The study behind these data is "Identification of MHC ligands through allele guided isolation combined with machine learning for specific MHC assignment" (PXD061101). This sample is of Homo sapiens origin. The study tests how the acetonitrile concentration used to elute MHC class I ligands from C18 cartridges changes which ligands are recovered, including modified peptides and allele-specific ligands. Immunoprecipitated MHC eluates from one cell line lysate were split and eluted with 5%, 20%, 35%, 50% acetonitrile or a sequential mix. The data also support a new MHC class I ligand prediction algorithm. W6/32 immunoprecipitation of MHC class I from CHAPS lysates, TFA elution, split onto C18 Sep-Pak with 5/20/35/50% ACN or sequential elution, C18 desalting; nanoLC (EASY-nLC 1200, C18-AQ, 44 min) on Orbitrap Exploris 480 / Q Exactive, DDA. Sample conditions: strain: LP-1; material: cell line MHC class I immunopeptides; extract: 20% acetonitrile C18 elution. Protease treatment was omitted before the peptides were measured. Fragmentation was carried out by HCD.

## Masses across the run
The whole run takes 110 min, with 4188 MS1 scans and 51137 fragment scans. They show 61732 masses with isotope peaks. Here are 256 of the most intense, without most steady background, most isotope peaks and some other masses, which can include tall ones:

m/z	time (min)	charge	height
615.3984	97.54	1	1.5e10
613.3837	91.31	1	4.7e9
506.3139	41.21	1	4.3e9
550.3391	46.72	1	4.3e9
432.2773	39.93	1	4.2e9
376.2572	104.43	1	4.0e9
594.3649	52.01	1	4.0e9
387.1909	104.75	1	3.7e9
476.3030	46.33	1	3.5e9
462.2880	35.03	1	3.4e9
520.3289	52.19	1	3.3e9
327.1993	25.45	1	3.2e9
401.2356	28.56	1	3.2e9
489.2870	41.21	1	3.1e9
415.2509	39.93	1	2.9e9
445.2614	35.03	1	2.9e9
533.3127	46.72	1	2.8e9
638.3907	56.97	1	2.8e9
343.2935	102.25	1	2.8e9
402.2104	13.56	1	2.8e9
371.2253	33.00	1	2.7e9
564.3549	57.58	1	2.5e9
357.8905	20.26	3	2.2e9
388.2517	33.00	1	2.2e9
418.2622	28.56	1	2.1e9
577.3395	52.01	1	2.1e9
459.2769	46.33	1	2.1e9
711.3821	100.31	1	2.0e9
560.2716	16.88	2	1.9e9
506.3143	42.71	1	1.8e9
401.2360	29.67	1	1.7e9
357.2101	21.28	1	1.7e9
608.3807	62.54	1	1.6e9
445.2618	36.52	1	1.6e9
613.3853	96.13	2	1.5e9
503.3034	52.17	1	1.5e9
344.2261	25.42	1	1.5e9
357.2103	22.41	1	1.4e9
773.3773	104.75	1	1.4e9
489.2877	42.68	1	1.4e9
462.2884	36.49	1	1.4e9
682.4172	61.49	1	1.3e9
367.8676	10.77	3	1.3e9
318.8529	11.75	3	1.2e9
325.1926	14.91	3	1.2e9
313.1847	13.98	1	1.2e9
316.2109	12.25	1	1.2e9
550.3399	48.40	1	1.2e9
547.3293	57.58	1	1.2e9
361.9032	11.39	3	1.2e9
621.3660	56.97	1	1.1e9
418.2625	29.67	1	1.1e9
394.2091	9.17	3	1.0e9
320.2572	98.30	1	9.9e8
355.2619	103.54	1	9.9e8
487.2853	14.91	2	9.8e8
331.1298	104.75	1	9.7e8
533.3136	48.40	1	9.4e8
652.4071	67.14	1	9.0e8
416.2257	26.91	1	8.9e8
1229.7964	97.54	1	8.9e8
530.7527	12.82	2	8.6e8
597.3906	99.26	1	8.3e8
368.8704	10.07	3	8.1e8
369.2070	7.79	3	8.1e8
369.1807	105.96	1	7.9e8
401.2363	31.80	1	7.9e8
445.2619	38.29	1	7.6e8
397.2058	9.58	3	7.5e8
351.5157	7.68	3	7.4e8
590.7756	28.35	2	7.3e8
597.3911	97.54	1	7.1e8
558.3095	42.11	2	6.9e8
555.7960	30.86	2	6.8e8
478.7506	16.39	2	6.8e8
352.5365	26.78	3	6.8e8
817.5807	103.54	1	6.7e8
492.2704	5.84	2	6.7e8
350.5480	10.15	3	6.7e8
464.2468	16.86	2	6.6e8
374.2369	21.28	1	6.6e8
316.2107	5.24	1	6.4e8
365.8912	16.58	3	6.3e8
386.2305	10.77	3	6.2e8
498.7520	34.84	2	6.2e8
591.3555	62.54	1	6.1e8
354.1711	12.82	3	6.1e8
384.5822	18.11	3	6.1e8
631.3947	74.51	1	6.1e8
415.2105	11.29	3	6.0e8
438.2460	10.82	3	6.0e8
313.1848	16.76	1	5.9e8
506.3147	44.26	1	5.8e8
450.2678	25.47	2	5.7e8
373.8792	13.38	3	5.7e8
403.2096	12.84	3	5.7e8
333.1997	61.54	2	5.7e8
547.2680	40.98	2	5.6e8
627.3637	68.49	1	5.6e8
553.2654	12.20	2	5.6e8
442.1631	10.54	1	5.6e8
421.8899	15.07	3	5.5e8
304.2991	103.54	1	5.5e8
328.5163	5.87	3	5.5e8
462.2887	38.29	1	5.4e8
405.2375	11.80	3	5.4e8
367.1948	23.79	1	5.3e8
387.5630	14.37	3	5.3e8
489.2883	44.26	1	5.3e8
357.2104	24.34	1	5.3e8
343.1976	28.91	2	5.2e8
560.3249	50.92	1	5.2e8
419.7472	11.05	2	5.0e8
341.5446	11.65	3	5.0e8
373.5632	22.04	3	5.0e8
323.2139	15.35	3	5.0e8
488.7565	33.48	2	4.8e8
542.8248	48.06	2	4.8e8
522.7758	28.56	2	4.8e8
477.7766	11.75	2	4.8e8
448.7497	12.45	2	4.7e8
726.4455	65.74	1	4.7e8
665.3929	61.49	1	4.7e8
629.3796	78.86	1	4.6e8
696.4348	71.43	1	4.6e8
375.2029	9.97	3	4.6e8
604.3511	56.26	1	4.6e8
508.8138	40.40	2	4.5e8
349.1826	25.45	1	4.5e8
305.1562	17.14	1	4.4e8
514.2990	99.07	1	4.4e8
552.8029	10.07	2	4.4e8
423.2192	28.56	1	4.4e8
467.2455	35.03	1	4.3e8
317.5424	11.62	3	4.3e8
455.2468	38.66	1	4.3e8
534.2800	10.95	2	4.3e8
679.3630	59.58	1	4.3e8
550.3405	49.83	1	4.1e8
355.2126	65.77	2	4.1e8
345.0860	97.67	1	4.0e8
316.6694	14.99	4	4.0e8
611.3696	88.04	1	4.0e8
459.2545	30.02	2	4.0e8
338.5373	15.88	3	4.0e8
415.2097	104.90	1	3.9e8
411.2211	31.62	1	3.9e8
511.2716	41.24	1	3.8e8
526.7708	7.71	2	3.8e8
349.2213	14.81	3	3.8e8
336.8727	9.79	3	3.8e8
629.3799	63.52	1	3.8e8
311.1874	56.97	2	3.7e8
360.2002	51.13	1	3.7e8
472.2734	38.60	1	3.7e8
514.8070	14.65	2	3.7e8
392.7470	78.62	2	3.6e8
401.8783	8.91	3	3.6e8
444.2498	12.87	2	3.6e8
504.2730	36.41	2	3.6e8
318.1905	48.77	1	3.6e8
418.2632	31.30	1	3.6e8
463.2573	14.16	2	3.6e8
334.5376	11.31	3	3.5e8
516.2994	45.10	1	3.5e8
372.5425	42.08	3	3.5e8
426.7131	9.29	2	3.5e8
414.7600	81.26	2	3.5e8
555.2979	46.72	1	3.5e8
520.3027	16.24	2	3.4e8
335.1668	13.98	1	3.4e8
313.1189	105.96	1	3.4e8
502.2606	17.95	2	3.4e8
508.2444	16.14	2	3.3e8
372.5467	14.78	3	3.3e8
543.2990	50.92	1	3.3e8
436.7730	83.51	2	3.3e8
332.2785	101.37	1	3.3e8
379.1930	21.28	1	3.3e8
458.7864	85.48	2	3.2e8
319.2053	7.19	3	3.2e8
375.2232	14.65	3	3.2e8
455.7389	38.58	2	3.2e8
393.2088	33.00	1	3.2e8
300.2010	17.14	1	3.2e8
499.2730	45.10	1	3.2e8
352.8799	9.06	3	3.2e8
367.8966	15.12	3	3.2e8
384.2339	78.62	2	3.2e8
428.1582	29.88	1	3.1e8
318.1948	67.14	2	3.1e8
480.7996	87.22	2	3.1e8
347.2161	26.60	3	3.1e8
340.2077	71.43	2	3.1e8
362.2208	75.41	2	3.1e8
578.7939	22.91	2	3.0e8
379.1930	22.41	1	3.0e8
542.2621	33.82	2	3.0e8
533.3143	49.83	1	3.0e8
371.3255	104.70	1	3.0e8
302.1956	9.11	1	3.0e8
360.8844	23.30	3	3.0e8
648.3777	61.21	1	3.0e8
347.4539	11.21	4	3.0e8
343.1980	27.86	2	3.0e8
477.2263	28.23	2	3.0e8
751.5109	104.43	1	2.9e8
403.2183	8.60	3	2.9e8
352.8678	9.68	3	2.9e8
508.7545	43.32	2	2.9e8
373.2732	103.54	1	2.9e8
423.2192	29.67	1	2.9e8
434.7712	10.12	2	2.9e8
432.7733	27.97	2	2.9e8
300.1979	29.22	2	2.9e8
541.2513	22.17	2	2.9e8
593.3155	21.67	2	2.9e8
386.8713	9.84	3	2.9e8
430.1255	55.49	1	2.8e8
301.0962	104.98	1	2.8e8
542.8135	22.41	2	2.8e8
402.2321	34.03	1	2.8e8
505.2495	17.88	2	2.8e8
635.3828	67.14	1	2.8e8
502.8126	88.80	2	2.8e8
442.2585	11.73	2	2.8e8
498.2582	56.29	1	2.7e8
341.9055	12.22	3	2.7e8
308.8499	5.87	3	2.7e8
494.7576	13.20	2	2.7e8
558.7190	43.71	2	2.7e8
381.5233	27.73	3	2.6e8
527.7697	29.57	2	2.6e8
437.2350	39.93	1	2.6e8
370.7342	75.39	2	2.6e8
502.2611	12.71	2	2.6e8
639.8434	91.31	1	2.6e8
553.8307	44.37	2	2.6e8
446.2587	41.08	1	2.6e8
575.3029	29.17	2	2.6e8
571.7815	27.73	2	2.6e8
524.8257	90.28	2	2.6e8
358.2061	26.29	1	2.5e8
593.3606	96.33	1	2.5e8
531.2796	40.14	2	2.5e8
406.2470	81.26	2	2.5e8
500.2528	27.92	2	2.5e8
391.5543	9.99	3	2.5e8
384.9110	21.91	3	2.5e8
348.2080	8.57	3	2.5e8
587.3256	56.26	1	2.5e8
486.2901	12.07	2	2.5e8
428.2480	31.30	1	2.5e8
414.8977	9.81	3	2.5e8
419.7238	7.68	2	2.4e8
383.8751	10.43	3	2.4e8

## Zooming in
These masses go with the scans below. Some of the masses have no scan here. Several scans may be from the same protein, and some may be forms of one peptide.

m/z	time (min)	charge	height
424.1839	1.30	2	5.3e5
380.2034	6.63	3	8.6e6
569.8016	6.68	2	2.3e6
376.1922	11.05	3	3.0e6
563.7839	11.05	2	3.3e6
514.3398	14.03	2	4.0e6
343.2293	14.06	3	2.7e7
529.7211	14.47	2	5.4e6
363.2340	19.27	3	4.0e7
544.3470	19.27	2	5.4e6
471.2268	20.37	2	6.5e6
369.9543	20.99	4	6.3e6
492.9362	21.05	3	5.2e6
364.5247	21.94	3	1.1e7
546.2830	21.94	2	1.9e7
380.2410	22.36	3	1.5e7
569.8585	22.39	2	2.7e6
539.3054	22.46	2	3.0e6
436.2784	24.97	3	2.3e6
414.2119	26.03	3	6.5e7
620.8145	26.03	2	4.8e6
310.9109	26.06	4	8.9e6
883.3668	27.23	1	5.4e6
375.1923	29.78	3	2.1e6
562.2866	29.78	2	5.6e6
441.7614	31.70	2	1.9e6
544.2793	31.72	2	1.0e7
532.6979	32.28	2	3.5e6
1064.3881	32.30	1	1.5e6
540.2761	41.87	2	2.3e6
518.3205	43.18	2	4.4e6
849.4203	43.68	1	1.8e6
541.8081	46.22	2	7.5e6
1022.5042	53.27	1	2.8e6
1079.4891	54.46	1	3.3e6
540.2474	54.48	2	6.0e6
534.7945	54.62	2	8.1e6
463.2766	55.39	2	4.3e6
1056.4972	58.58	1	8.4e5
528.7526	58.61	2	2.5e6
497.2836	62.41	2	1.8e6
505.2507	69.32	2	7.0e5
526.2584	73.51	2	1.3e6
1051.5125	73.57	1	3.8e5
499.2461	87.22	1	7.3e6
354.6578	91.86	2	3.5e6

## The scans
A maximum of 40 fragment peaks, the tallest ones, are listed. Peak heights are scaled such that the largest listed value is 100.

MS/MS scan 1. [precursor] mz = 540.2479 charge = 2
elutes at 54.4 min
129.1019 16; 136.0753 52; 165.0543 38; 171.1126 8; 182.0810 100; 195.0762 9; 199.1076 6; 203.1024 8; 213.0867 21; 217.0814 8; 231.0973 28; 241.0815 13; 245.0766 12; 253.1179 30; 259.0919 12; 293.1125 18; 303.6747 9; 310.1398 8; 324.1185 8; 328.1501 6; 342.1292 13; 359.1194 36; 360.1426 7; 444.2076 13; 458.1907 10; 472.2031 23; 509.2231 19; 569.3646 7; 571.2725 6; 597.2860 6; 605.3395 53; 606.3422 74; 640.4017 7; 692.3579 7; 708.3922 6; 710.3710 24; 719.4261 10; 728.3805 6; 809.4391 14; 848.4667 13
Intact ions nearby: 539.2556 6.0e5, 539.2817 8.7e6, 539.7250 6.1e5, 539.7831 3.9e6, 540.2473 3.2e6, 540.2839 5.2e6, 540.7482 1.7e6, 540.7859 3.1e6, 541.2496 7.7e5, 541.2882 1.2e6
Peptide call: DENIVPTEY
Match confidence: high
Assignments:
ion	m/z
y1	182.08
y4	509.22
b2	245.08
b3	359.12
b4	472.20
b5	571.27
y2-18	293.11
a2	217.08
a4	444.21
internal-PTE-18	310.14
internal-PTE	328.15
imm Y	136.08

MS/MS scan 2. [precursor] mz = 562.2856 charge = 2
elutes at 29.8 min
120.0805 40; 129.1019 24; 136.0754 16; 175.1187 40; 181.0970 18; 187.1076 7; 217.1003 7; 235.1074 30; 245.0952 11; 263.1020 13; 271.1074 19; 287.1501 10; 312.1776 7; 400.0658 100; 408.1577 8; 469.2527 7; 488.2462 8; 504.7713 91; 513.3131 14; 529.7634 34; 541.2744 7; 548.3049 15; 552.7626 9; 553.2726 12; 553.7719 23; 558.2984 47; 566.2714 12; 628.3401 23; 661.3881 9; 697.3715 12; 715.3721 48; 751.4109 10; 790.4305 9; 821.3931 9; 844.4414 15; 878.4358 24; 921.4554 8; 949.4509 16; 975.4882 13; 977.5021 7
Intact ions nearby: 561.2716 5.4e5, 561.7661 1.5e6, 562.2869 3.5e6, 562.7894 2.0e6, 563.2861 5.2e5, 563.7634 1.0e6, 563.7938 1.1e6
Peptide call: DAFEIHVHR
Match confidence: high
Assignments:
ion	m/z
y1	175.12
y2	312.18
y4	548.30
y5	661.39
y6	790.43
y7^2+	469.25
y8^2+	504.77
b8	949.45
a8	921.46
prec-17^2+	553.77
imm F	120.08

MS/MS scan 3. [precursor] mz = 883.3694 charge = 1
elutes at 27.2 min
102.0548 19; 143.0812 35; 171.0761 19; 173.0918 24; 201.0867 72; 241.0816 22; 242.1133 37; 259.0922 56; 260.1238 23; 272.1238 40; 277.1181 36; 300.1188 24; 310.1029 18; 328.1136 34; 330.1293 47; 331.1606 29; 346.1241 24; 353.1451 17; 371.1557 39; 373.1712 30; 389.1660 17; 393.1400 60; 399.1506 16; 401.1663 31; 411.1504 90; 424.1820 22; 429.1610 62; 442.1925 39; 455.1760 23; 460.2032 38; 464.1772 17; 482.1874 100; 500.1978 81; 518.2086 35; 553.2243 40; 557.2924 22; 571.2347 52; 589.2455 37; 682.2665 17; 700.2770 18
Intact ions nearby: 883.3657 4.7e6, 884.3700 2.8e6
Peptide call: EESTAAEF
Match confidence: high
Assignments:
ion	m/z
b2	259.09
b3	346.12
b5	518.21
b6	589.25
y2-18	277.12
b4-18	429.16
b5-18	500.20
b6-18	571.23
b7-18	700.28
a1	102.05
internal-STA-18	242.11
internal-STA	260.12
internal-AAE	272.12
internal-STAA	331.16
internal-TAAE	373.17
internal-ESTA	389.17

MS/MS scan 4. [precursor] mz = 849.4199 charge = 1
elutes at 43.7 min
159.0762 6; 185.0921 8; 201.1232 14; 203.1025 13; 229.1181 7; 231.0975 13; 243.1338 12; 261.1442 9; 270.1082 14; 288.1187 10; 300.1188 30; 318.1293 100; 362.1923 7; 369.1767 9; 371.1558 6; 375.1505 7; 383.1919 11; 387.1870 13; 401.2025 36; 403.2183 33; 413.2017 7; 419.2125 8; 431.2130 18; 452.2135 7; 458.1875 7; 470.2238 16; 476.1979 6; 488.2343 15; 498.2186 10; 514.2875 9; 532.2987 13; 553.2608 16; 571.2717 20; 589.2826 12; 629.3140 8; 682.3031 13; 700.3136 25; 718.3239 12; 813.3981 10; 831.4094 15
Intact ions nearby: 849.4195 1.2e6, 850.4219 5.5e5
Peptide call: TTDIGTEL
Match confidence: high
Assignments:
ion	m/z
y2	261.14
y3	362.19
y4	419.21
y5	532.30
b2	203.10
b3	318.13
b4	431.21
b5	488.23
b6	589.28
b7	718.32
y2-18	243.13
y4-18	401.20
y5-18	514.29
y6-18	629.31
b4-18	413.20
b5-18	470.22
b6-18	571.27
b7-18	700.31
a4	403.22
prec-18	831.41
internal-GT	159.08
internal-DI-28	201.12
internal-DI	229.12
internal-TE	231.10
internal-GTE-18	270.11
internal-GTE	288.12
internal-TDIG	387.19

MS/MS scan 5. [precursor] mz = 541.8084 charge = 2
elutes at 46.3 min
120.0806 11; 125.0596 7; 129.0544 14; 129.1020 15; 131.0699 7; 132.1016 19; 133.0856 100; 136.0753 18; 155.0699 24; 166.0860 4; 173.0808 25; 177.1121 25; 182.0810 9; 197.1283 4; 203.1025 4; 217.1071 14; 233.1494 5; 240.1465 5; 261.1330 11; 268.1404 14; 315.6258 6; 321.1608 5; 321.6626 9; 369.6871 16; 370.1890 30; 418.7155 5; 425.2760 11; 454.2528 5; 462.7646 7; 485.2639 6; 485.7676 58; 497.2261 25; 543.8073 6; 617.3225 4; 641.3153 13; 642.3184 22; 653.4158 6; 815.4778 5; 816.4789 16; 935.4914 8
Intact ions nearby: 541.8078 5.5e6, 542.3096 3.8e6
Peptide call: [-17.0265]-QRYARPPVL
Match confidence: fairly high
Assignments:
ion	m/z
y1	132.10
y4	425.28
y7	815.48
b2	268.14
b5-17	641.32
b5-17^2+	321.16
b6-17^2+	369.69
a2	240.15
imm Y	136.08

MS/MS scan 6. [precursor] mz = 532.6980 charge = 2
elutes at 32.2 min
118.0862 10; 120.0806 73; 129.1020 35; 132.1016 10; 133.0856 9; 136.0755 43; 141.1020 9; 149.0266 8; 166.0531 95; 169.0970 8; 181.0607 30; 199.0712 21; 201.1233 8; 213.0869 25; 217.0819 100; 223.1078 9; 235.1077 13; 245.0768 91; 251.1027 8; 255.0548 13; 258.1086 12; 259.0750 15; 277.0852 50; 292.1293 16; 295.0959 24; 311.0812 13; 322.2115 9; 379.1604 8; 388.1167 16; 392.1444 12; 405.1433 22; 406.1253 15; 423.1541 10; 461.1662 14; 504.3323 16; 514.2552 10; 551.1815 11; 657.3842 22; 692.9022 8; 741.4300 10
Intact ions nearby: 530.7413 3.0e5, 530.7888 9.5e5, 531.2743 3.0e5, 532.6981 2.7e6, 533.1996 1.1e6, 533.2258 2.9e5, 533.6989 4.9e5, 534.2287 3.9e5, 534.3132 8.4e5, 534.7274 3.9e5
Peptide call: DEFSYQEM[+15.9949]
Match confidence: high
Assignments:
ion	m/z
y1	166.05
y2	295.10
y3	423.15
b2	245.08
b3	392.14
y2-18	277.09
y3-18	405.14
y3-17	406.13
b4-18	461.17
a2	217.08
internal-SY-28	223.11
internal-FS	235.11
internal-SY	251.10
internal-QE	258.11
internal-YQ	292.13
internal-SYQ	379.16
imm F	120.08
imm Y	136.08

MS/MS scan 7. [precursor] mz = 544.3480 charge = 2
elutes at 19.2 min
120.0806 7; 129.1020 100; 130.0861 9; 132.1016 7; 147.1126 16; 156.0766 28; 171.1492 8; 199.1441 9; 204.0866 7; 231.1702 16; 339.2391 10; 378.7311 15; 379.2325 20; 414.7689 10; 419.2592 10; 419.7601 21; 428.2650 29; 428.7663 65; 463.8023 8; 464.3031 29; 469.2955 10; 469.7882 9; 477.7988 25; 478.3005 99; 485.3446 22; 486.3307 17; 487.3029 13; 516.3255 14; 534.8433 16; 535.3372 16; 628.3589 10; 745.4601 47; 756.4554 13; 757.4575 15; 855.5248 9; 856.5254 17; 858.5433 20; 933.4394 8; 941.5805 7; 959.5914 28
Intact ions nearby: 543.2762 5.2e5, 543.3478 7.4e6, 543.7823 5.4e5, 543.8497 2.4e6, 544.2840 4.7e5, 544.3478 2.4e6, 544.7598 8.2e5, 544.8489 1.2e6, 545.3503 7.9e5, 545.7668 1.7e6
Peptide call: KTLPYPLKK
Match confidence: high
Assignments:
ion	m/z
y1	147.11
y4	485.34
y6	745.46
y7	858.54
y8	959.59
b8	941.58
y1-18	129.10
y1-17	130.09
prec-18^2+	535.34

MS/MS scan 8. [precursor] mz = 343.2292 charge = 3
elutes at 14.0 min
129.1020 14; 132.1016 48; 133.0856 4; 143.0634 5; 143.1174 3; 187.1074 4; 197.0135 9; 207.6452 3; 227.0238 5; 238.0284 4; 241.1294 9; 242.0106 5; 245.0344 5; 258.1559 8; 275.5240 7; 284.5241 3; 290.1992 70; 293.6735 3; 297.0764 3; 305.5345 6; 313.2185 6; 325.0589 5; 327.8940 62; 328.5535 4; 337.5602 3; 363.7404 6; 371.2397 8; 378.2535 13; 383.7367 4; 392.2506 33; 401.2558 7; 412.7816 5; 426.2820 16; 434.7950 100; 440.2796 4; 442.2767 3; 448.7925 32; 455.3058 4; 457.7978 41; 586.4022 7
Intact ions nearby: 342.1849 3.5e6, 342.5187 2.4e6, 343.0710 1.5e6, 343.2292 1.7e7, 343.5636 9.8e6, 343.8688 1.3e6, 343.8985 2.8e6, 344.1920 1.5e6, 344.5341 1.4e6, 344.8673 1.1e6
Peptide call: TRLAKRGIL
Match confidence: high
Assignments:
ion	m/z
y1	132.10
y5	586.40
b2	258.16
b3	371.24
b4	442.28
b6^2+	363.74
b7^2+	392.25
b8^2+	448.79
y8-17^2+	455.31
b2-17	241.13
b7-17^2+	383.74
b8-17^2+	440.28

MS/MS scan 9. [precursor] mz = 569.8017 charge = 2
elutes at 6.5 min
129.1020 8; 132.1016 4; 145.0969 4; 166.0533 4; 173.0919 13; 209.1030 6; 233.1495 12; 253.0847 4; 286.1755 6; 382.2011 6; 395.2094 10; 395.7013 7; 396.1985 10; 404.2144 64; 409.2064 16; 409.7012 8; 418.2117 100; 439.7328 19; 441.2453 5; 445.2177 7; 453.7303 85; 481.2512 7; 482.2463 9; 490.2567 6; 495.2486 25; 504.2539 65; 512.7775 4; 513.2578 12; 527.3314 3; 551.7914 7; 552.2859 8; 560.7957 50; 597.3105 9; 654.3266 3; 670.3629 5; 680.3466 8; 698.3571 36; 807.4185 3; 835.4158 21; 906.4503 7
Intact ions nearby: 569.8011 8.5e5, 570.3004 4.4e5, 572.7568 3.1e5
Peptide call: NPRTQTHATL
Match confidence: high
Assignments:
ion	m/z
y1	132.10
y2	233.15
y4	441.25
y9^2+	512.78
b5	597.31
b6	698.36
b7	835.42
b7^2+	418.21
b8	906.45
b8^2+	453.73
b9^2+	504.25
y3-18	286.18
b6-18	680.35
b7-18^2+	409.21
b7-17^2+	409.70
b8-17^2+	445.22
b9-18^2+	495.25
a6	670.36
a7	807.42
prec-18^2+	560.80
internal-AT-28	145.10
internal-AT	173.09
internal-HA	209.10

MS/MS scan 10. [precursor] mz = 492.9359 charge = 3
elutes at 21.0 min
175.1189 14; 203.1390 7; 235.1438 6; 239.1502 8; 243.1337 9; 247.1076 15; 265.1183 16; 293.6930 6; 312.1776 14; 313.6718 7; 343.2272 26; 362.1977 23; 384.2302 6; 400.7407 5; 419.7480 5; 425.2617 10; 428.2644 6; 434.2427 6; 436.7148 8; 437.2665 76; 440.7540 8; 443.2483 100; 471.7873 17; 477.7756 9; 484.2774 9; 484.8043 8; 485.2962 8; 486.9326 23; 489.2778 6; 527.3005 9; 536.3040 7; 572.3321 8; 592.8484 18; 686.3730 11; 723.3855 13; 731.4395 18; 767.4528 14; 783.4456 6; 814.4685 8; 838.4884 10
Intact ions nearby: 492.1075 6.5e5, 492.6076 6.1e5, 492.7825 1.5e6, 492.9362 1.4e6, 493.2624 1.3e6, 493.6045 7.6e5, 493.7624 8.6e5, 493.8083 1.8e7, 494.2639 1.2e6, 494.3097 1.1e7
Peptide call: EYLEKKNFIHR
Match confidence: high
Assignments:
ion	m/z
y1	175.12
y2	312.18
y3	425.26
y4	572.33
y5	686.37
y6	814.47
y7^2+	471.79
y8^2+	536.30
y9^2+	592.85
y8-18^2+	527.30
a2	265.12
prec-18^3+	486.93

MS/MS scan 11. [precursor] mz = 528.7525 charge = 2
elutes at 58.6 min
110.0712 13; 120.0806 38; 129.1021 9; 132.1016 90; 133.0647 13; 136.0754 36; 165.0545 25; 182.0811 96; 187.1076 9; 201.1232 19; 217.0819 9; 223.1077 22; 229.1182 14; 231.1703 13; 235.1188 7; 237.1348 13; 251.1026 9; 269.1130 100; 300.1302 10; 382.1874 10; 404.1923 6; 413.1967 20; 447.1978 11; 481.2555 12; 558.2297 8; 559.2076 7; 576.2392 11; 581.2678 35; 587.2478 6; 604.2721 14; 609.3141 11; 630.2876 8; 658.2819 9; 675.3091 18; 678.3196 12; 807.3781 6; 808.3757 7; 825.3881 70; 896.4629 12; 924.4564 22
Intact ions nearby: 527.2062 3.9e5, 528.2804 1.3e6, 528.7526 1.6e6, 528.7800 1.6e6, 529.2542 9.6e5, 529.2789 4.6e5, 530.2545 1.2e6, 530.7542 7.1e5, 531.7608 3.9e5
Peptide call: VEFNNAISY
Match confidence: high
Assignments:
ion	m/z
y1	182.08
y2	269.11
b2	229.12
b5	604.27
b6	675.31
y2-18	251.10
b5-17	587.25
b6-17	658.28
a2	201.12
internal-NNA	300.13
internal-FNNA	447.20
imm F	120.08
imm Y	136.08

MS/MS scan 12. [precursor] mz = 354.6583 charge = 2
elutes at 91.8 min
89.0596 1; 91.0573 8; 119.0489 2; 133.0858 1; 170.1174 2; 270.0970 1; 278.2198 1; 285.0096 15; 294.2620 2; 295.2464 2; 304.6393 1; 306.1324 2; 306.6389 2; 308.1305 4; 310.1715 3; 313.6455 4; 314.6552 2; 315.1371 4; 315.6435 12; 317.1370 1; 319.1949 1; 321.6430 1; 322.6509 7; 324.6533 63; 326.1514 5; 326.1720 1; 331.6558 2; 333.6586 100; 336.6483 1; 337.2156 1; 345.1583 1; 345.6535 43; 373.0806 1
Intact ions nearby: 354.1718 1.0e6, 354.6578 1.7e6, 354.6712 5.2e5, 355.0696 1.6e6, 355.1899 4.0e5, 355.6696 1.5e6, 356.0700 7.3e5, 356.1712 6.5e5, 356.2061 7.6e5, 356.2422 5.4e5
Peptide call: unknown

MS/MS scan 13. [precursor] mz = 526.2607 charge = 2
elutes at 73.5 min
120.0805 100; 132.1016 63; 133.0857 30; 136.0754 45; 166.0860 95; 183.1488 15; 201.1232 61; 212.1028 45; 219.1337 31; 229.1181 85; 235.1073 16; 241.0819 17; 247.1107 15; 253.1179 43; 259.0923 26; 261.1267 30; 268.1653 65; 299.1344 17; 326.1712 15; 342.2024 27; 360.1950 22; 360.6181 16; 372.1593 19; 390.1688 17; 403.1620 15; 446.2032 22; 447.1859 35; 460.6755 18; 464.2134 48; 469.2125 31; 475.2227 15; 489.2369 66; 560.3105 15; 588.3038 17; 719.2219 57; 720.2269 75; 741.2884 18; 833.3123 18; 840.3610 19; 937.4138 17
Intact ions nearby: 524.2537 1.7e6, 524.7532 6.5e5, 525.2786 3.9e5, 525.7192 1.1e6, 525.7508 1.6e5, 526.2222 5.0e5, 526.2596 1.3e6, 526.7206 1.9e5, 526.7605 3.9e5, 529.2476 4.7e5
Peptide call: VEIM[+15.9949]VPNSF
Match confidence: high
Assignments:
ion	m/z
y1	166.09
y2	253.12
y4	464.21
b2	229.12
b3	342.20
b4	489.24
b5	588.30
y2-18	235.11
y4-18	446.20
y4-17	447.19
a2	201.12
a5	560.31
internal-PN	212.10
internal-M[+15.9949]V	247.11
internal-IM[+15.9949]	261.13
internal-PNS	299.13
internal-IM[+15.9949]V	360.20
internal-EIM[+15.9949]-18	372.16
internal-EIM[+15.9949]	390.17
imm F	120.08

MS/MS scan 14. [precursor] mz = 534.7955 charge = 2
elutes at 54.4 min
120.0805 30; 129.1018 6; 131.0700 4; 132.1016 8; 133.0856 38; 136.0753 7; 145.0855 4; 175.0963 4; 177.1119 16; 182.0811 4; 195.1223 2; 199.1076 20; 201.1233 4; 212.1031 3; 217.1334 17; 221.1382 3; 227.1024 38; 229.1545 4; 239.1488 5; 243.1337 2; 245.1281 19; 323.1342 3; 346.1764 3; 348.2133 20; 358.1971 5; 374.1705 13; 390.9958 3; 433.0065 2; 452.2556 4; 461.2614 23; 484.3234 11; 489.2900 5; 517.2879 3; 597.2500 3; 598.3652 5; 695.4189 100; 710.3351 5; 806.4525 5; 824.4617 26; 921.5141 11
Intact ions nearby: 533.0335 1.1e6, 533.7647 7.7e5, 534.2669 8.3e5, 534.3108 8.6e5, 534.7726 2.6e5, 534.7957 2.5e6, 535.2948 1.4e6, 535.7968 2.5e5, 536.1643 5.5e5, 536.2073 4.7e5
Peptide call: FPEPNPRVI
Match confidence: high
Assignments:
ion	m/z
y1	132.10
y4	484.32
y5	598.37
y6	695.42
y6^2+	348.21
y7	824.46
y8	921.51
y8^2+	461.26
b2	245.13
b3	374.17
y7-18	806.45
y8-18^2+	452.26
a2	217.13
a3	346.18
internal-PE-28	199.11
internal-PN	212.10
internal-PE	227.10
imm F	120.08

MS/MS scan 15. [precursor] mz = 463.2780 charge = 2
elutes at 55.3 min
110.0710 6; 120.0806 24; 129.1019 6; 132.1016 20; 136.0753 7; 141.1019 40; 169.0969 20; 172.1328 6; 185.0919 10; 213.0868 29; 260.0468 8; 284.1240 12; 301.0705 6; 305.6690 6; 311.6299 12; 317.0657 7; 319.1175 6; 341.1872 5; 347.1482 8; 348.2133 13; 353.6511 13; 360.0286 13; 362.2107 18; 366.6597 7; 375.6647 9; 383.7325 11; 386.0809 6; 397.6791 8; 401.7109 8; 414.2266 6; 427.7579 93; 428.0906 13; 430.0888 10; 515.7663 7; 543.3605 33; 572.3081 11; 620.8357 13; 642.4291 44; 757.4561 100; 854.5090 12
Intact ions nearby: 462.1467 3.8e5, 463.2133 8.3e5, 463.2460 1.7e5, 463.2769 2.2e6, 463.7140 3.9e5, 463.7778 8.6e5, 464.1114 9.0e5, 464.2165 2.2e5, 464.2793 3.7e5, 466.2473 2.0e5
Peptide call: APDVARALL
Match confidence: high
Assignments:
ion	m/z
y1	132.10
y5	543.36
y6	642.43
y7	757.46
y8	854.51
y8^2+	427.76
b2	169.10
b3	284.12
b6^2+	305.67
b7^2+	341.19
a2	141.10
internal-PD-28	185.09
internal-PD	213.09

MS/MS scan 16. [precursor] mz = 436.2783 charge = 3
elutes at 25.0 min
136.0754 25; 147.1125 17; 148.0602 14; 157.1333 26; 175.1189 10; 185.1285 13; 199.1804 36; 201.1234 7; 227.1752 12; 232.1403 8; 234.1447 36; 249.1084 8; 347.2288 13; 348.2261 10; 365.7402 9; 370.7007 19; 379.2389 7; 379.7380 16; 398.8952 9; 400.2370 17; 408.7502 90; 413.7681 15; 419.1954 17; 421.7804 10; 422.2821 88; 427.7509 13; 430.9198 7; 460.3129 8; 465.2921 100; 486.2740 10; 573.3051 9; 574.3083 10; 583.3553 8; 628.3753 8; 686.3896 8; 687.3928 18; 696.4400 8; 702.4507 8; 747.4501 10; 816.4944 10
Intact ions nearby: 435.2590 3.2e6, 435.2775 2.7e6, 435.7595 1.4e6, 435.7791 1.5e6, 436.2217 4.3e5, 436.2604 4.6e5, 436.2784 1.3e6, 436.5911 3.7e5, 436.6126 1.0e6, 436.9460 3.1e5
Peptide call: no confident match

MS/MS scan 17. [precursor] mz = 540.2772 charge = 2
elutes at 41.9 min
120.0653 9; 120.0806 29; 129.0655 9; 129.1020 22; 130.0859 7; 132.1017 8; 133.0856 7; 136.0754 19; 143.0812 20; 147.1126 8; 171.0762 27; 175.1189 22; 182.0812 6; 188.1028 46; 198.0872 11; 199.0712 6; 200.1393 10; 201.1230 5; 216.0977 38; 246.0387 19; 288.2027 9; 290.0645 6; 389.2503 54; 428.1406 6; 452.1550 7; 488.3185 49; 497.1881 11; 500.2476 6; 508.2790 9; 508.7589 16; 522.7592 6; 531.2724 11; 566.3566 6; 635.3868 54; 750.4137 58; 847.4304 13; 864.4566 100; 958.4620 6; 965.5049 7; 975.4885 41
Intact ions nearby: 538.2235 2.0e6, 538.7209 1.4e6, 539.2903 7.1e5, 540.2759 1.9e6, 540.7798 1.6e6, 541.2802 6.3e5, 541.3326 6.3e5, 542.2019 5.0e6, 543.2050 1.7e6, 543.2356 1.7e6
Peptide call: NTNDFVTLR
Match confidence: high
Assignments:
ion	m/z
y1	175.12
y2	288.20
y3	389.25
y4	488.32
y5	635.39
y6	750.41
y7	864.46
y8	965.50
b2	216.10
y7-17	847.43
b2-18	198.09
b2-17	199.07
b4-17	428.14
a2	188.10
prec-18^2+	531.27
internal-VT	201.12
imm F	120.08

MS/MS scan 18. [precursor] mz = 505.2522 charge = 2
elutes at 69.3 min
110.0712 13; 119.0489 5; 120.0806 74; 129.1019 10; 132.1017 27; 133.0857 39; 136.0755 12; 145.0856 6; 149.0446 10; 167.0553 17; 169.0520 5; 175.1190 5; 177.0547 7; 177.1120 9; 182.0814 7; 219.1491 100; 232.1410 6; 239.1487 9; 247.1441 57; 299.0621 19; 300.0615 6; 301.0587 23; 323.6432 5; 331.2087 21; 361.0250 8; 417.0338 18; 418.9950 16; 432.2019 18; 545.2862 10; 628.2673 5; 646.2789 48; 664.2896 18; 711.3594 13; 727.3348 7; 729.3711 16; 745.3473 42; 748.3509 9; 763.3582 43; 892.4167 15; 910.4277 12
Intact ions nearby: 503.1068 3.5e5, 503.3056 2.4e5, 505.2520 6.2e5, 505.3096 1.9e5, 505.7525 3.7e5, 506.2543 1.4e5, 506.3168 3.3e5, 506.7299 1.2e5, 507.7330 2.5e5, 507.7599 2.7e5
Peptide call: no confident match

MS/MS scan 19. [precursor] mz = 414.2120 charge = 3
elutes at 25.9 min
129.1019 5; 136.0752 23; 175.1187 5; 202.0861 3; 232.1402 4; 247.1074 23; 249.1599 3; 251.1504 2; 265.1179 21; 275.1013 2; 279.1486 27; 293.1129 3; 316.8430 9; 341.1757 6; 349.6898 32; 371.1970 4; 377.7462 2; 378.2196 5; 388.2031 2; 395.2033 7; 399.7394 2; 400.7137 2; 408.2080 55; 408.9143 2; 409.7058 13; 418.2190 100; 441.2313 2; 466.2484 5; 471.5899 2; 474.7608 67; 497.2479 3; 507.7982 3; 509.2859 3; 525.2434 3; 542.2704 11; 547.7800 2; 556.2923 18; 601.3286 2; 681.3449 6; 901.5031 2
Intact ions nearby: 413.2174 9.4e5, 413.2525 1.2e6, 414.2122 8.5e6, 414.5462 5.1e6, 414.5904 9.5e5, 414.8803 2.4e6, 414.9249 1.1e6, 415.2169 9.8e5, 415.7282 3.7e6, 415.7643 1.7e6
Peptide call: EYLHRFYGR
Match confidence: high
Assignments:
ion	m/z
y1	175.12
y2	232.14
y3	395.20
y4	542.27
y5^2+	349.69
y6^2+	418.22
y6^3+	279.15
y7^2+	474.76
y7^3+	316.84
y8^2+	556.29
y8^3+	371.20
b2	293.11
y6-17^2+	409.71
y7-17^2+	466.25
y8-17^2+	547.78
b2-18	275.10
b4-18	525.24
b5-18	681.34
b5-18^2+	341.18
a2	265.12
prec-18^3+	408.21
internal-LH	251.15
imm Y	136.08

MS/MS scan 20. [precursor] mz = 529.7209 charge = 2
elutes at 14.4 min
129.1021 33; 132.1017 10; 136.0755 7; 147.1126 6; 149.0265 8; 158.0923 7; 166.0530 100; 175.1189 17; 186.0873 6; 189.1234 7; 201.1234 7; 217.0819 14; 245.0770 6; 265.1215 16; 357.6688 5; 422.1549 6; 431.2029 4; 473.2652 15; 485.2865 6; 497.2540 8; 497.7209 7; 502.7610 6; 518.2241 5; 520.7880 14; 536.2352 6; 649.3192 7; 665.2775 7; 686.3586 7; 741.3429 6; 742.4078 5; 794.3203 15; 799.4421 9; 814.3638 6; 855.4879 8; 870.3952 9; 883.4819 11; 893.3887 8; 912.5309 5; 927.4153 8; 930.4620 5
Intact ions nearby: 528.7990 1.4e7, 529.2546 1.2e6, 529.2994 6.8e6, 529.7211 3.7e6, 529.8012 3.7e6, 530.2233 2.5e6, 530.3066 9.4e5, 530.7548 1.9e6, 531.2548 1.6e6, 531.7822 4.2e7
Peptide call: DEKYEEVM[+15.9949]
Match confidence: high
Assignments:
ion	m/z
y1	166.05
y2	265.12
y6	814.36
b2	245.08
b4	536.24
b5	665.28
b6	794.32
b7	893.39
y2-64	201.12
b4-18	518.22
a2	217.08
prec-64^2+	497.72
internal-YEE	422.15
imm Y	136.08

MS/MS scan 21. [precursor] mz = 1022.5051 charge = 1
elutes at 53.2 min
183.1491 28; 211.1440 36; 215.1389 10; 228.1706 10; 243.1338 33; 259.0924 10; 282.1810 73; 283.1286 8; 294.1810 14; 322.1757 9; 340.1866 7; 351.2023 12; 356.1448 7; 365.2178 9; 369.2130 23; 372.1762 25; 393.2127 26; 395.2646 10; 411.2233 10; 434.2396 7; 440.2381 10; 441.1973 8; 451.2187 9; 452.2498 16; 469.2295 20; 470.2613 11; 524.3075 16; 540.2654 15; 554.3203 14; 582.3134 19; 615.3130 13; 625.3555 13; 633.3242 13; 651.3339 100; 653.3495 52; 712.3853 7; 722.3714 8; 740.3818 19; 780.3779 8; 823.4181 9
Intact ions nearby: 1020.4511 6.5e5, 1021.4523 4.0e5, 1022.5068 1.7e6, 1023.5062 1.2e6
Peptide call: LEEPLASTY
Match confidence: high
Assignments:
ion	m/z
y2	283.13
y4	441.20
y6	651.33
y7	780.38
b2	243.13
b3	372.18
b4	469.23
b5	582.31
b6	653.35
b7	740.38
y6-18	633.32
b4-18	451.22
b7-18	722.37
b8-18	823.42
a2	215.14
a5	554.32
a6	625.36
a7	712.39
internal-PL-28	183.15
internal-PL	211.14
internal-EE	259.09
internal-PLA	282.18
internal-EPL-18	322.18
internal-EPL	340.19
internal-EEP	356.14
internal-PLAS	369.21
internal-EPLA	411.22
internal-PLAST	470.26

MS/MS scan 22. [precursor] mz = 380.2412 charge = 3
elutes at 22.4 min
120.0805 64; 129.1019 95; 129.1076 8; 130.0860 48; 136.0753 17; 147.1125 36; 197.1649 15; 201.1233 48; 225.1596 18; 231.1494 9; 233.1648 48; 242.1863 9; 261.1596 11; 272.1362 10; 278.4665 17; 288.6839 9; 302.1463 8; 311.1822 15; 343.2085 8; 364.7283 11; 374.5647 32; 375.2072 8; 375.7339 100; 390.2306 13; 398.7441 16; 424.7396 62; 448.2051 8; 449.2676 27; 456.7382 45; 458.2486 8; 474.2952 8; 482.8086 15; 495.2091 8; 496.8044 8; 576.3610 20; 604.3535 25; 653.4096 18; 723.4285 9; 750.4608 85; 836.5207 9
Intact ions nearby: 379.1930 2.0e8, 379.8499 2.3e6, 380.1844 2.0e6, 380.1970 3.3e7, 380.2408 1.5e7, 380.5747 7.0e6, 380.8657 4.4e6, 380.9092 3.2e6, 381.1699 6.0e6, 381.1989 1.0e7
Peptide call: KLFPGRPPVK
Match confidence: high
Assignments:
ion	m/z
y1	147.11
y6	653.41
y7	750.46
y7^2+	375.73
y8^2+	449.27
b2	242.19
b7^2+	398.74
b9^2+	496.80
y1-18	129.10
y1-17	130.09
b2-17	225.16
b7-17^2+	390.23
prec-17^3+	374.56
internal-LF-28	233.16
internal-LF	261.16
internal-PGR	311.18
internal-FPGR	458.25
internal-PGRPPV	604.35
imm F	120.08

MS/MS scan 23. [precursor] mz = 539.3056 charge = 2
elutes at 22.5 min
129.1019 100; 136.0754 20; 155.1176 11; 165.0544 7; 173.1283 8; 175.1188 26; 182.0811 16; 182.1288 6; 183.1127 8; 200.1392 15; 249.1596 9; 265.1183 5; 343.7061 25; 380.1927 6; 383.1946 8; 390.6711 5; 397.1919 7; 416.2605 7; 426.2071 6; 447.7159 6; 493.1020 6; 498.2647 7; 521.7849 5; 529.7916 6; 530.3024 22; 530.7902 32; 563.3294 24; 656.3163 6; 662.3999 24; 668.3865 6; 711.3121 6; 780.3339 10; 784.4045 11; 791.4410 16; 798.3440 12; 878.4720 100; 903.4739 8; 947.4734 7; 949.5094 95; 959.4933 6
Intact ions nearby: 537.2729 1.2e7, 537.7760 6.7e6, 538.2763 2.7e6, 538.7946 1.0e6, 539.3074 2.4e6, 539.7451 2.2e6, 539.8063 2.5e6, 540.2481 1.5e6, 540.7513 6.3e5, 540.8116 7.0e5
Peptide call: KASEVFLQR
Match confidence: high
Assignments:
ion	m/z
y1	175.12
y3	416.26
y4	563.33
y5	662.40
y6	791.44
y7	878.47
y8	949.51
b2	200.14
b2-18	182.13
b2-17	183.11
prec-18^2+	530.30
prec-17^2+	530.79

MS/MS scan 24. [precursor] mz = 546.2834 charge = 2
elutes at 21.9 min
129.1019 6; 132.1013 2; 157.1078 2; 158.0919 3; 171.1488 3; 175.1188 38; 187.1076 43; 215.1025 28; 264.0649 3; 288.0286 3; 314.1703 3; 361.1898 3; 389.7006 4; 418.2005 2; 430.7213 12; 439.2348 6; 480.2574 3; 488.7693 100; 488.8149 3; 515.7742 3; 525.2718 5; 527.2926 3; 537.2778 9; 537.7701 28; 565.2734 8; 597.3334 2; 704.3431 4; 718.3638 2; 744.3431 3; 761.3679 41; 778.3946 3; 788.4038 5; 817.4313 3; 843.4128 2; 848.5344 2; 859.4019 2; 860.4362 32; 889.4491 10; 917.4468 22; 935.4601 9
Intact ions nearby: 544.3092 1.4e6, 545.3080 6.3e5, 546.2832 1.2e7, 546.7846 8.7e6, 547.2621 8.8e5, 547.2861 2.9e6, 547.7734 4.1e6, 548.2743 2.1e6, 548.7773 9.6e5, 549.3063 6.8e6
Peptide call: DVVGRFNER
Match confidence: high
Assignments:
ion	m/z
y1	175.12
y3	418.20
y4	565.27
y5^2+	361.19
y6	778.39
y6^2+	389.70
y7^2+	439.23
y8^2+	488.77
b2	215.10
b3	314.17
b5	527.29
b7	788.40
b8	917.45
y1-18	157.11
y1-17	158.09
y5-17	704.34
y6-17	761.37
y7-17	860.44
y7-17^2+	430.72
y8-17^2+	480.26
a2	187.11
a8	889.45
prec-18^2+	537.28
prec-17^2+	537.77

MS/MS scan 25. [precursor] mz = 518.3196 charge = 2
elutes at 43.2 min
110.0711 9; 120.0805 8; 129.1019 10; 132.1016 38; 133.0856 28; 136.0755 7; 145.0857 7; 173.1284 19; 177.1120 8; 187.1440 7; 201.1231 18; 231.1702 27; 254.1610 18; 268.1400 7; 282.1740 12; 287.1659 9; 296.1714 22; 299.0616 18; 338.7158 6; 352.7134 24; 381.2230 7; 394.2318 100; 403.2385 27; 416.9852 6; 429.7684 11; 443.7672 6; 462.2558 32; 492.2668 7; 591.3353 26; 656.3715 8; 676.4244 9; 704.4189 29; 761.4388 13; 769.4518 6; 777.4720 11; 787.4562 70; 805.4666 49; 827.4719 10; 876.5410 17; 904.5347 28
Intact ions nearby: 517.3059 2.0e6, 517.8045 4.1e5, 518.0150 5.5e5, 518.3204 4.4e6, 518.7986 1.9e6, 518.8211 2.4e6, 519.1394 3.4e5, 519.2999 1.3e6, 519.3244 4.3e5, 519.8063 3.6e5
Peptide call: RPHTVLTVI
Match confidence: high
Assignments:
ion	m/z
y1	132.10
y2	231.17
b2	254.16
b4	492.27
b5	591.34
b5^2+	296.17
b6	704.42
b6^2+	352.71
b7	805.47
b7^2+	403.24
b8	904.53
b5-18^2+	287.17
b7-18	787.46
b7-18^2+	394.23
b8-18^2+	443.77
a6	676.42
a7	777.47
a8	876.54
internal-TV-28	173.13
internal-TV	201.12
imm H	110.07

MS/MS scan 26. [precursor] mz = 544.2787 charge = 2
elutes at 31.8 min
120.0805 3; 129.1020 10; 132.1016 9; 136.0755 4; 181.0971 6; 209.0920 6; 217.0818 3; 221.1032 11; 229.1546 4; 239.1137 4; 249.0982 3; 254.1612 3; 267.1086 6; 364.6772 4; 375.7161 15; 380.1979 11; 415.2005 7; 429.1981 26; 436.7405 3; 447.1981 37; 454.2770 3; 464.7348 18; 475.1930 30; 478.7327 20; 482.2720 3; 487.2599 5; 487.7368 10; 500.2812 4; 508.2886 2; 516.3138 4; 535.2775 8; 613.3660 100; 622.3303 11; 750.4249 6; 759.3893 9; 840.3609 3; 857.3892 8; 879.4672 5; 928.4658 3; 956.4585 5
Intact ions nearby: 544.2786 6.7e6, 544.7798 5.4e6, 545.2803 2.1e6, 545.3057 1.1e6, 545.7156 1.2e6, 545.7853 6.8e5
Peptide call: [-17.0265]-QPEHPREVL
Match confidence: high
Assignments:
ion	m/z
y1	132.10
y4	516.31
y5	613.37
y6	750.42
y6^2+	375.72
y7	879.47
b2	209.09
b4	475.19
b6^2+	364.68
b7	857.39
b7^2+	429.20
b8	956.46
b8^2+	478.73
b7-17	840.36
a2	181.10
a4	447.20
a8	928.47
prec-18^2+	535.28
internal-EH-28	239.11
internal-EH-18	249.10
internal-PR	254.16
internal-EH	267.11
internal-PREV	482.27

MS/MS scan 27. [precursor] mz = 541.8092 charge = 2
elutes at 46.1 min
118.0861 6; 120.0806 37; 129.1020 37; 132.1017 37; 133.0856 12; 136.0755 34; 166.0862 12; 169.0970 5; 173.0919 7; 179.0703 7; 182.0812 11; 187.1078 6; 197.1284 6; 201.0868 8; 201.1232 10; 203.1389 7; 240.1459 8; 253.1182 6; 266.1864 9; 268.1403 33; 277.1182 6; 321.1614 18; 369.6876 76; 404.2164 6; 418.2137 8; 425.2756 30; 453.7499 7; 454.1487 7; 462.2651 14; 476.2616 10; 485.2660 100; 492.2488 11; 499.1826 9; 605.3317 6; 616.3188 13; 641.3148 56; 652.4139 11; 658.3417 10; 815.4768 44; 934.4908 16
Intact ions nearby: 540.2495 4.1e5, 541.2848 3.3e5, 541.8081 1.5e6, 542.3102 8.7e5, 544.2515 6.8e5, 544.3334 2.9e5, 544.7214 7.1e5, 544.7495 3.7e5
The same precursor as scan 5 and at about the same time. Recurring here: that scan's b2, y1, y4 and y7.
Peptide call: [-17.0265]-QRYARPPVL
Match confidence: high
Assignments:
ion	m/z
y1	132.10
y4	425.28
y6	652.41
y7	815.48
b2	268.14
b5	658.34
b8^2+	476.26
b5-17	641.31
b5-17^2+	321.16
b6-17^2+	369.69
b7-17^2+	418.21
b8-17	934.49
a2	240.15
internal-PV	197.13
imm Y	136.08

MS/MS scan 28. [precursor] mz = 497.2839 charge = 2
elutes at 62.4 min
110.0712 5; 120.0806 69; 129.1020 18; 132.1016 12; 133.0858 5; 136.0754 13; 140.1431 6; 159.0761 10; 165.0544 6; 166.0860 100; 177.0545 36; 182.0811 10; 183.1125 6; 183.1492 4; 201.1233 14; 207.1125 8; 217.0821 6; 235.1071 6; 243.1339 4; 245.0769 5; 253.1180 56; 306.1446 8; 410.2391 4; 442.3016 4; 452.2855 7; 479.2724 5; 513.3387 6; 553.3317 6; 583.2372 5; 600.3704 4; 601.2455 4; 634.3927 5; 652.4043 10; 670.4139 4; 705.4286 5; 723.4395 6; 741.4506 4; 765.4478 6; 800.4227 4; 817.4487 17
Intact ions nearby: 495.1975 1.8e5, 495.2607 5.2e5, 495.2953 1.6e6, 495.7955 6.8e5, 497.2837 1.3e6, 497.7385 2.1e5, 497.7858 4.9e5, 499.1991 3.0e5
Peptide call: EVKLTVASF
Match confidence: high
Assignments:
ion	m/z
y1	166.09
y2	253.12
y7	765.45
b6	670.41
b7	741.45
y2-18	235.11
y3-18	306.14
b4-18	452.29
b5-18	553.33
b6-18	652.40
b7-18	723.44
a2	201.12
internal-AS	159.08
internal-VKLT	442.30
imm F	120.08

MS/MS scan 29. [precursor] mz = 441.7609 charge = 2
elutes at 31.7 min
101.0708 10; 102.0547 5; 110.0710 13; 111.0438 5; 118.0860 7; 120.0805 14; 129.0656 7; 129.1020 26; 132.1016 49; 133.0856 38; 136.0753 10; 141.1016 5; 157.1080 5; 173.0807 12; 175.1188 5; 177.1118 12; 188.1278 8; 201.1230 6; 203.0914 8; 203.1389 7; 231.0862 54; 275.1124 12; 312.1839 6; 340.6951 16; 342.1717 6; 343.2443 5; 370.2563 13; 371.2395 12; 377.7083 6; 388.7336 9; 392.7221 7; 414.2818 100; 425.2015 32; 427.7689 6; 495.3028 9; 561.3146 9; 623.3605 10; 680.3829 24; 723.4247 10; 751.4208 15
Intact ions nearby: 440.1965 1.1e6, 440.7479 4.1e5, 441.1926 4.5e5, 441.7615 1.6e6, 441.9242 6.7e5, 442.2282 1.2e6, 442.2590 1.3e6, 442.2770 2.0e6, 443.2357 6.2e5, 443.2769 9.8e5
Peptide call: RPAGLQGAL
Match confidence: high
Assignments:
ion	m/z
y1	132.10
y2	203.14
b5	495.30
b6	623.36
b6^2+	312.18
b7	680.38
b7^2+	340.70
b8	751.42
a8	723.42
imm Q	101.07

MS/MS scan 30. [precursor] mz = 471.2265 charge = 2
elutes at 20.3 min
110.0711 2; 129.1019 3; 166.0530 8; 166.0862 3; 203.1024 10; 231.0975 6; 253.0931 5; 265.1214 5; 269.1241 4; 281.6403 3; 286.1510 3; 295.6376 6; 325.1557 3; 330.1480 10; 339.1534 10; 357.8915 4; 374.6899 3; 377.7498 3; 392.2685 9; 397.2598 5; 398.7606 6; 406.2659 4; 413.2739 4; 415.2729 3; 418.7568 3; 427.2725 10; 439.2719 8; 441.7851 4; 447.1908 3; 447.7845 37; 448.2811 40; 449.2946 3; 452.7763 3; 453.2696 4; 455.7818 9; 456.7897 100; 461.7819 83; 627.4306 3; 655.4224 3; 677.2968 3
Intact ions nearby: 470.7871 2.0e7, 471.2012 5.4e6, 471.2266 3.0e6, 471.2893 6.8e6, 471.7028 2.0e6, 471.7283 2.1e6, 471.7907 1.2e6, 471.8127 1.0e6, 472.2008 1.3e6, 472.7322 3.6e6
Peptide call: DHVTHSVF
Match confidence: fairly high
Assignments:
ion	m/z
y1	166.09
b2	253.09
b5^2+	295.64
b6	677.30
b6^2+	339.15
b6-18^2+	330.15
imm H	110.07

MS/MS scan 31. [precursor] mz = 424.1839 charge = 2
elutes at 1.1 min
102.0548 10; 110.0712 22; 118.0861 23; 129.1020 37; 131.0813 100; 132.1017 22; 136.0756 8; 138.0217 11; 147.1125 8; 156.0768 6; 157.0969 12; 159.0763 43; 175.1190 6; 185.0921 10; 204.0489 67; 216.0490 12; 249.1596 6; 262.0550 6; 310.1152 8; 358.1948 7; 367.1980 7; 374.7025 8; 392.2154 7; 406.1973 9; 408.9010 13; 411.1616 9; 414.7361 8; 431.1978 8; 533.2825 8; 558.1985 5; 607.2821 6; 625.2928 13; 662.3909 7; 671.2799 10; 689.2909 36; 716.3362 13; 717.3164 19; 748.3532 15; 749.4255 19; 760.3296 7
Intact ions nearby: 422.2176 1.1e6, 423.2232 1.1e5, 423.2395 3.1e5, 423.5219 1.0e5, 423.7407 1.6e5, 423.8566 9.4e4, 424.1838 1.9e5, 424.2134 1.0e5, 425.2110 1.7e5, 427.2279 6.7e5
Peptide call: SADGHTM[+15.9949]L
Match confidence: fairly high
Assignments:
ion	m/z
y1	132.10
y6	689.29
y7	760.33
b2	159.08
y6-64	625.29
y6-18	671.28
a2	131.08
internal-DGH	310.12
internal-DGHT	411.16
imm H	110.07

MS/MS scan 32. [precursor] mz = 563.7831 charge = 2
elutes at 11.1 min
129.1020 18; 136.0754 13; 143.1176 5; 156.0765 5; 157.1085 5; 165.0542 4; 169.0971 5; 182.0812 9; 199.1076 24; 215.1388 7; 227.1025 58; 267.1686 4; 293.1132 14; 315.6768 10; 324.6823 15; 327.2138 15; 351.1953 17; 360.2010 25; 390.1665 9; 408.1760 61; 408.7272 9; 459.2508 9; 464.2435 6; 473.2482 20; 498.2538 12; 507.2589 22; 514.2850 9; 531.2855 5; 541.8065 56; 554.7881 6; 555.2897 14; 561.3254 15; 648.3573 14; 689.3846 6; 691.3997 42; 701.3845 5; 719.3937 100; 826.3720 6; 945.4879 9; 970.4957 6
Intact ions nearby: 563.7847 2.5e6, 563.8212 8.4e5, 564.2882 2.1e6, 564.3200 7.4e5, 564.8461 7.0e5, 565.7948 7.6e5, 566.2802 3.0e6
Peptide call: AVRPHSAPEY
Match confidence: high
Assignments:
ion	m/z
y1	182.08
y3	408.18
b3	327.21
b5	561.33
b6	648.36
b6^2+	324.68
b7	719.39
b7^2+	360.20
b8^2+	408.73
b9	945.49
b9^2+	473.25
y2-18	293.11
y3-18	390.17
b6-18^2+	315.68
b7-18	701.38
b7-18^2+	351.20
b9-18^2+	464.24
a2	143.12
a7	691.40
internal-AP	169.10
internal-PE-28	199.11
internal-PE	227.10
imm Y	136.08

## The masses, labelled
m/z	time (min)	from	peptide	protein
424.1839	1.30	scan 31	SADGHTM[+15.9949]L	TBL3
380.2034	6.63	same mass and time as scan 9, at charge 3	NPRTQTHATL	DPYD
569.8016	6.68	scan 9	NPRTQTHATL	DPYD
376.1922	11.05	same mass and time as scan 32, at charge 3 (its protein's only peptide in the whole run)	AVRPHSAPEY	ELAC2 (rests on one peptide)
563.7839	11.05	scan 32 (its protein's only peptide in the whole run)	AVRPHSAPEY	ELAC2 (rests on one peptide)
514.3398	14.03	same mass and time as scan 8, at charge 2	TRLAKRGIL	PQBP1
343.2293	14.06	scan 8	TRLAKRGIL	PQBP1
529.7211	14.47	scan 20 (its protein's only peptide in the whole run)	DEKYEEVM[+15.9949]	SEC63 (rests on one peptide)
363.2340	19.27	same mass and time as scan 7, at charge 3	KTLPYPLKK	PRDM1
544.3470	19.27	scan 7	KTLPYPLKK	PRDM1
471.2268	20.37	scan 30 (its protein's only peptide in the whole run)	DHVTHSVF	ZBTB41 (rests on one peptide)
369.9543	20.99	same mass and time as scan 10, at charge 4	EYLEKKNFIHR	ABL1 (or a close relative)
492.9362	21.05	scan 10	EYLEKKNFIHR	ABL1 (or a close relative)
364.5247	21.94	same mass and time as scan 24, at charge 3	DVVGRFNER	NAT10
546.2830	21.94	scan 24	DVVGRFNER	NAT10
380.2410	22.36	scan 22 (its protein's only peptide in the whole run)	KLFPGRPPVK	QSOX2 (rests on one peptide)
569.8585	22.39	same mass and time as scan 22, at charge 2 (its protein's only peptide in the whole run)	KLFPGRPPVK	QSOX2 (rests on one peptide)
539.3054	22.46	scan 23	KASEVFLQR	NAT10
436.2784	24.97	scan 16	unlabelled	-
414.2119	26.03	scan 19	EYLHRFYGR	G3BP2
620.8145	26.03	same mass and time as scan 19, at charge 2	EYLHRFYGR	G3BP2
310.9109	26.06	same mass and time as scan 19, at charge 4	EYLHRFYGR	G3BP2
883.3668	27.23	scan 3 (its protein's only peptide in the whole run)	EESTAAEF	STIM1 (rests on one peptide)
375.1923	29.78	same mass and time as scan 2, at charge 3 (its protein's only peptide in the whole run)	DAFEIHVHR	DAG1 (rests on one peptide)
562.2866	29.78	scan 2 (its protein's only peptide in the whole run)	DAFEIHVHR	DAG1 (rests on one peptide)
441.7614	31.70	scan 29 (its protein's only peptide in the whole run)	RPAGLQGAL	DHODH (rests on one peptide)
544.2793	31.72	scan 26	[-17.0265]-QPEHPREVL	PRDM1
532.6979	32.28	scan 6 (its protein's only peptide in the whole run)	DEFSYQEM[+15.9949]	SRM (rests on one peptide)
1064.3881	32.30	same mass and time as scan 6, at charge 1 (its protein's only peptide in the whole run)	DEFSYQEM[+15.9949]	SRM (rests on one peptide)
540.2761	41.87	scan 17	NTNDFVTLR	SORL1
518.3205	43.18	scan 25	RPHTVLTVI	TBL3
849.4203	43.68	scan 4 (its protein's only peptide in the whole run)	TTDIGTEL	WLS (rests on one peptide)
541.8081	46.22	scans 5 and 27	[-17.0265]-QRYARPPVL	DDX12P (or a close relative)
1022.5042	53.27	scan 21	LEEPLASTY	IQGAP1
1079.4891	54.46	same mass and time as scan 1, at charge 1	DENIVPTEY	AQR
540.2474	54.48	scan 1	DENIVPTEY	AQR
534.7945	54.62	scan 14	FPEPNPRVI	ITGA4
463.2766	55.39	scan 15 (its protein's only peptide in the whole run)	APDVARALL	AGRN (rests on one peptide)
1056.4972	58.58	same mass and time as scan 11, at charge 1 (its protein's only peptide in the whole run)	VEFNNAISY	SIN3B (rests on one peptide)
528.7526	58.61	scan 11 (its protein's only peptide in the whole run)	VEFNNAISY	SIN3B (rests on one peptide)
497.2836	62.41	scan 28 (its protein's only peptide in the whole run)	EVKLTVASF	CARMIL1 (rests on one peptide)
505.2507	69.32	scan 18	unlabelled	-
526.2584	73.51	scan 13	VEIM[+15.9949]VPNSF	ITGA4
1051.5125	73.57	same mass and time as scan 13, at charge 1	VEIM[+15.9949]VPNSF	ITGA4
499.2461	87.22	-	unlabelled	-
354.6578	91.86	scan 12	unlabelled	-

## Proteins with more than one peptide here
- Scans 7 and 26: 2 peptides of PR domain zinc finger protein 1 (PRDM1, O75626). These scans cover residues 480-488 and 560-568 of its 825 residues.
- Scans 13 and 14: 2 peptides of Integrin alpha-4 (ITGA4, P13612). These scans cover residues 824-832 and 943-951 of its 1032 residues.
- Scans 23 and 24: 2 peptides of RNA cytidine acetyltransferase (NAT10, Q9H0A0). These scans cover residues 178-186 and 520-528 of its 1025 residues.
- Scans 25 and 31: 2 peptides of Transducin beta-like protein 3 (TBL3, Q12788). These scans cover residues 204-211 and 678-686 of its 808 residues.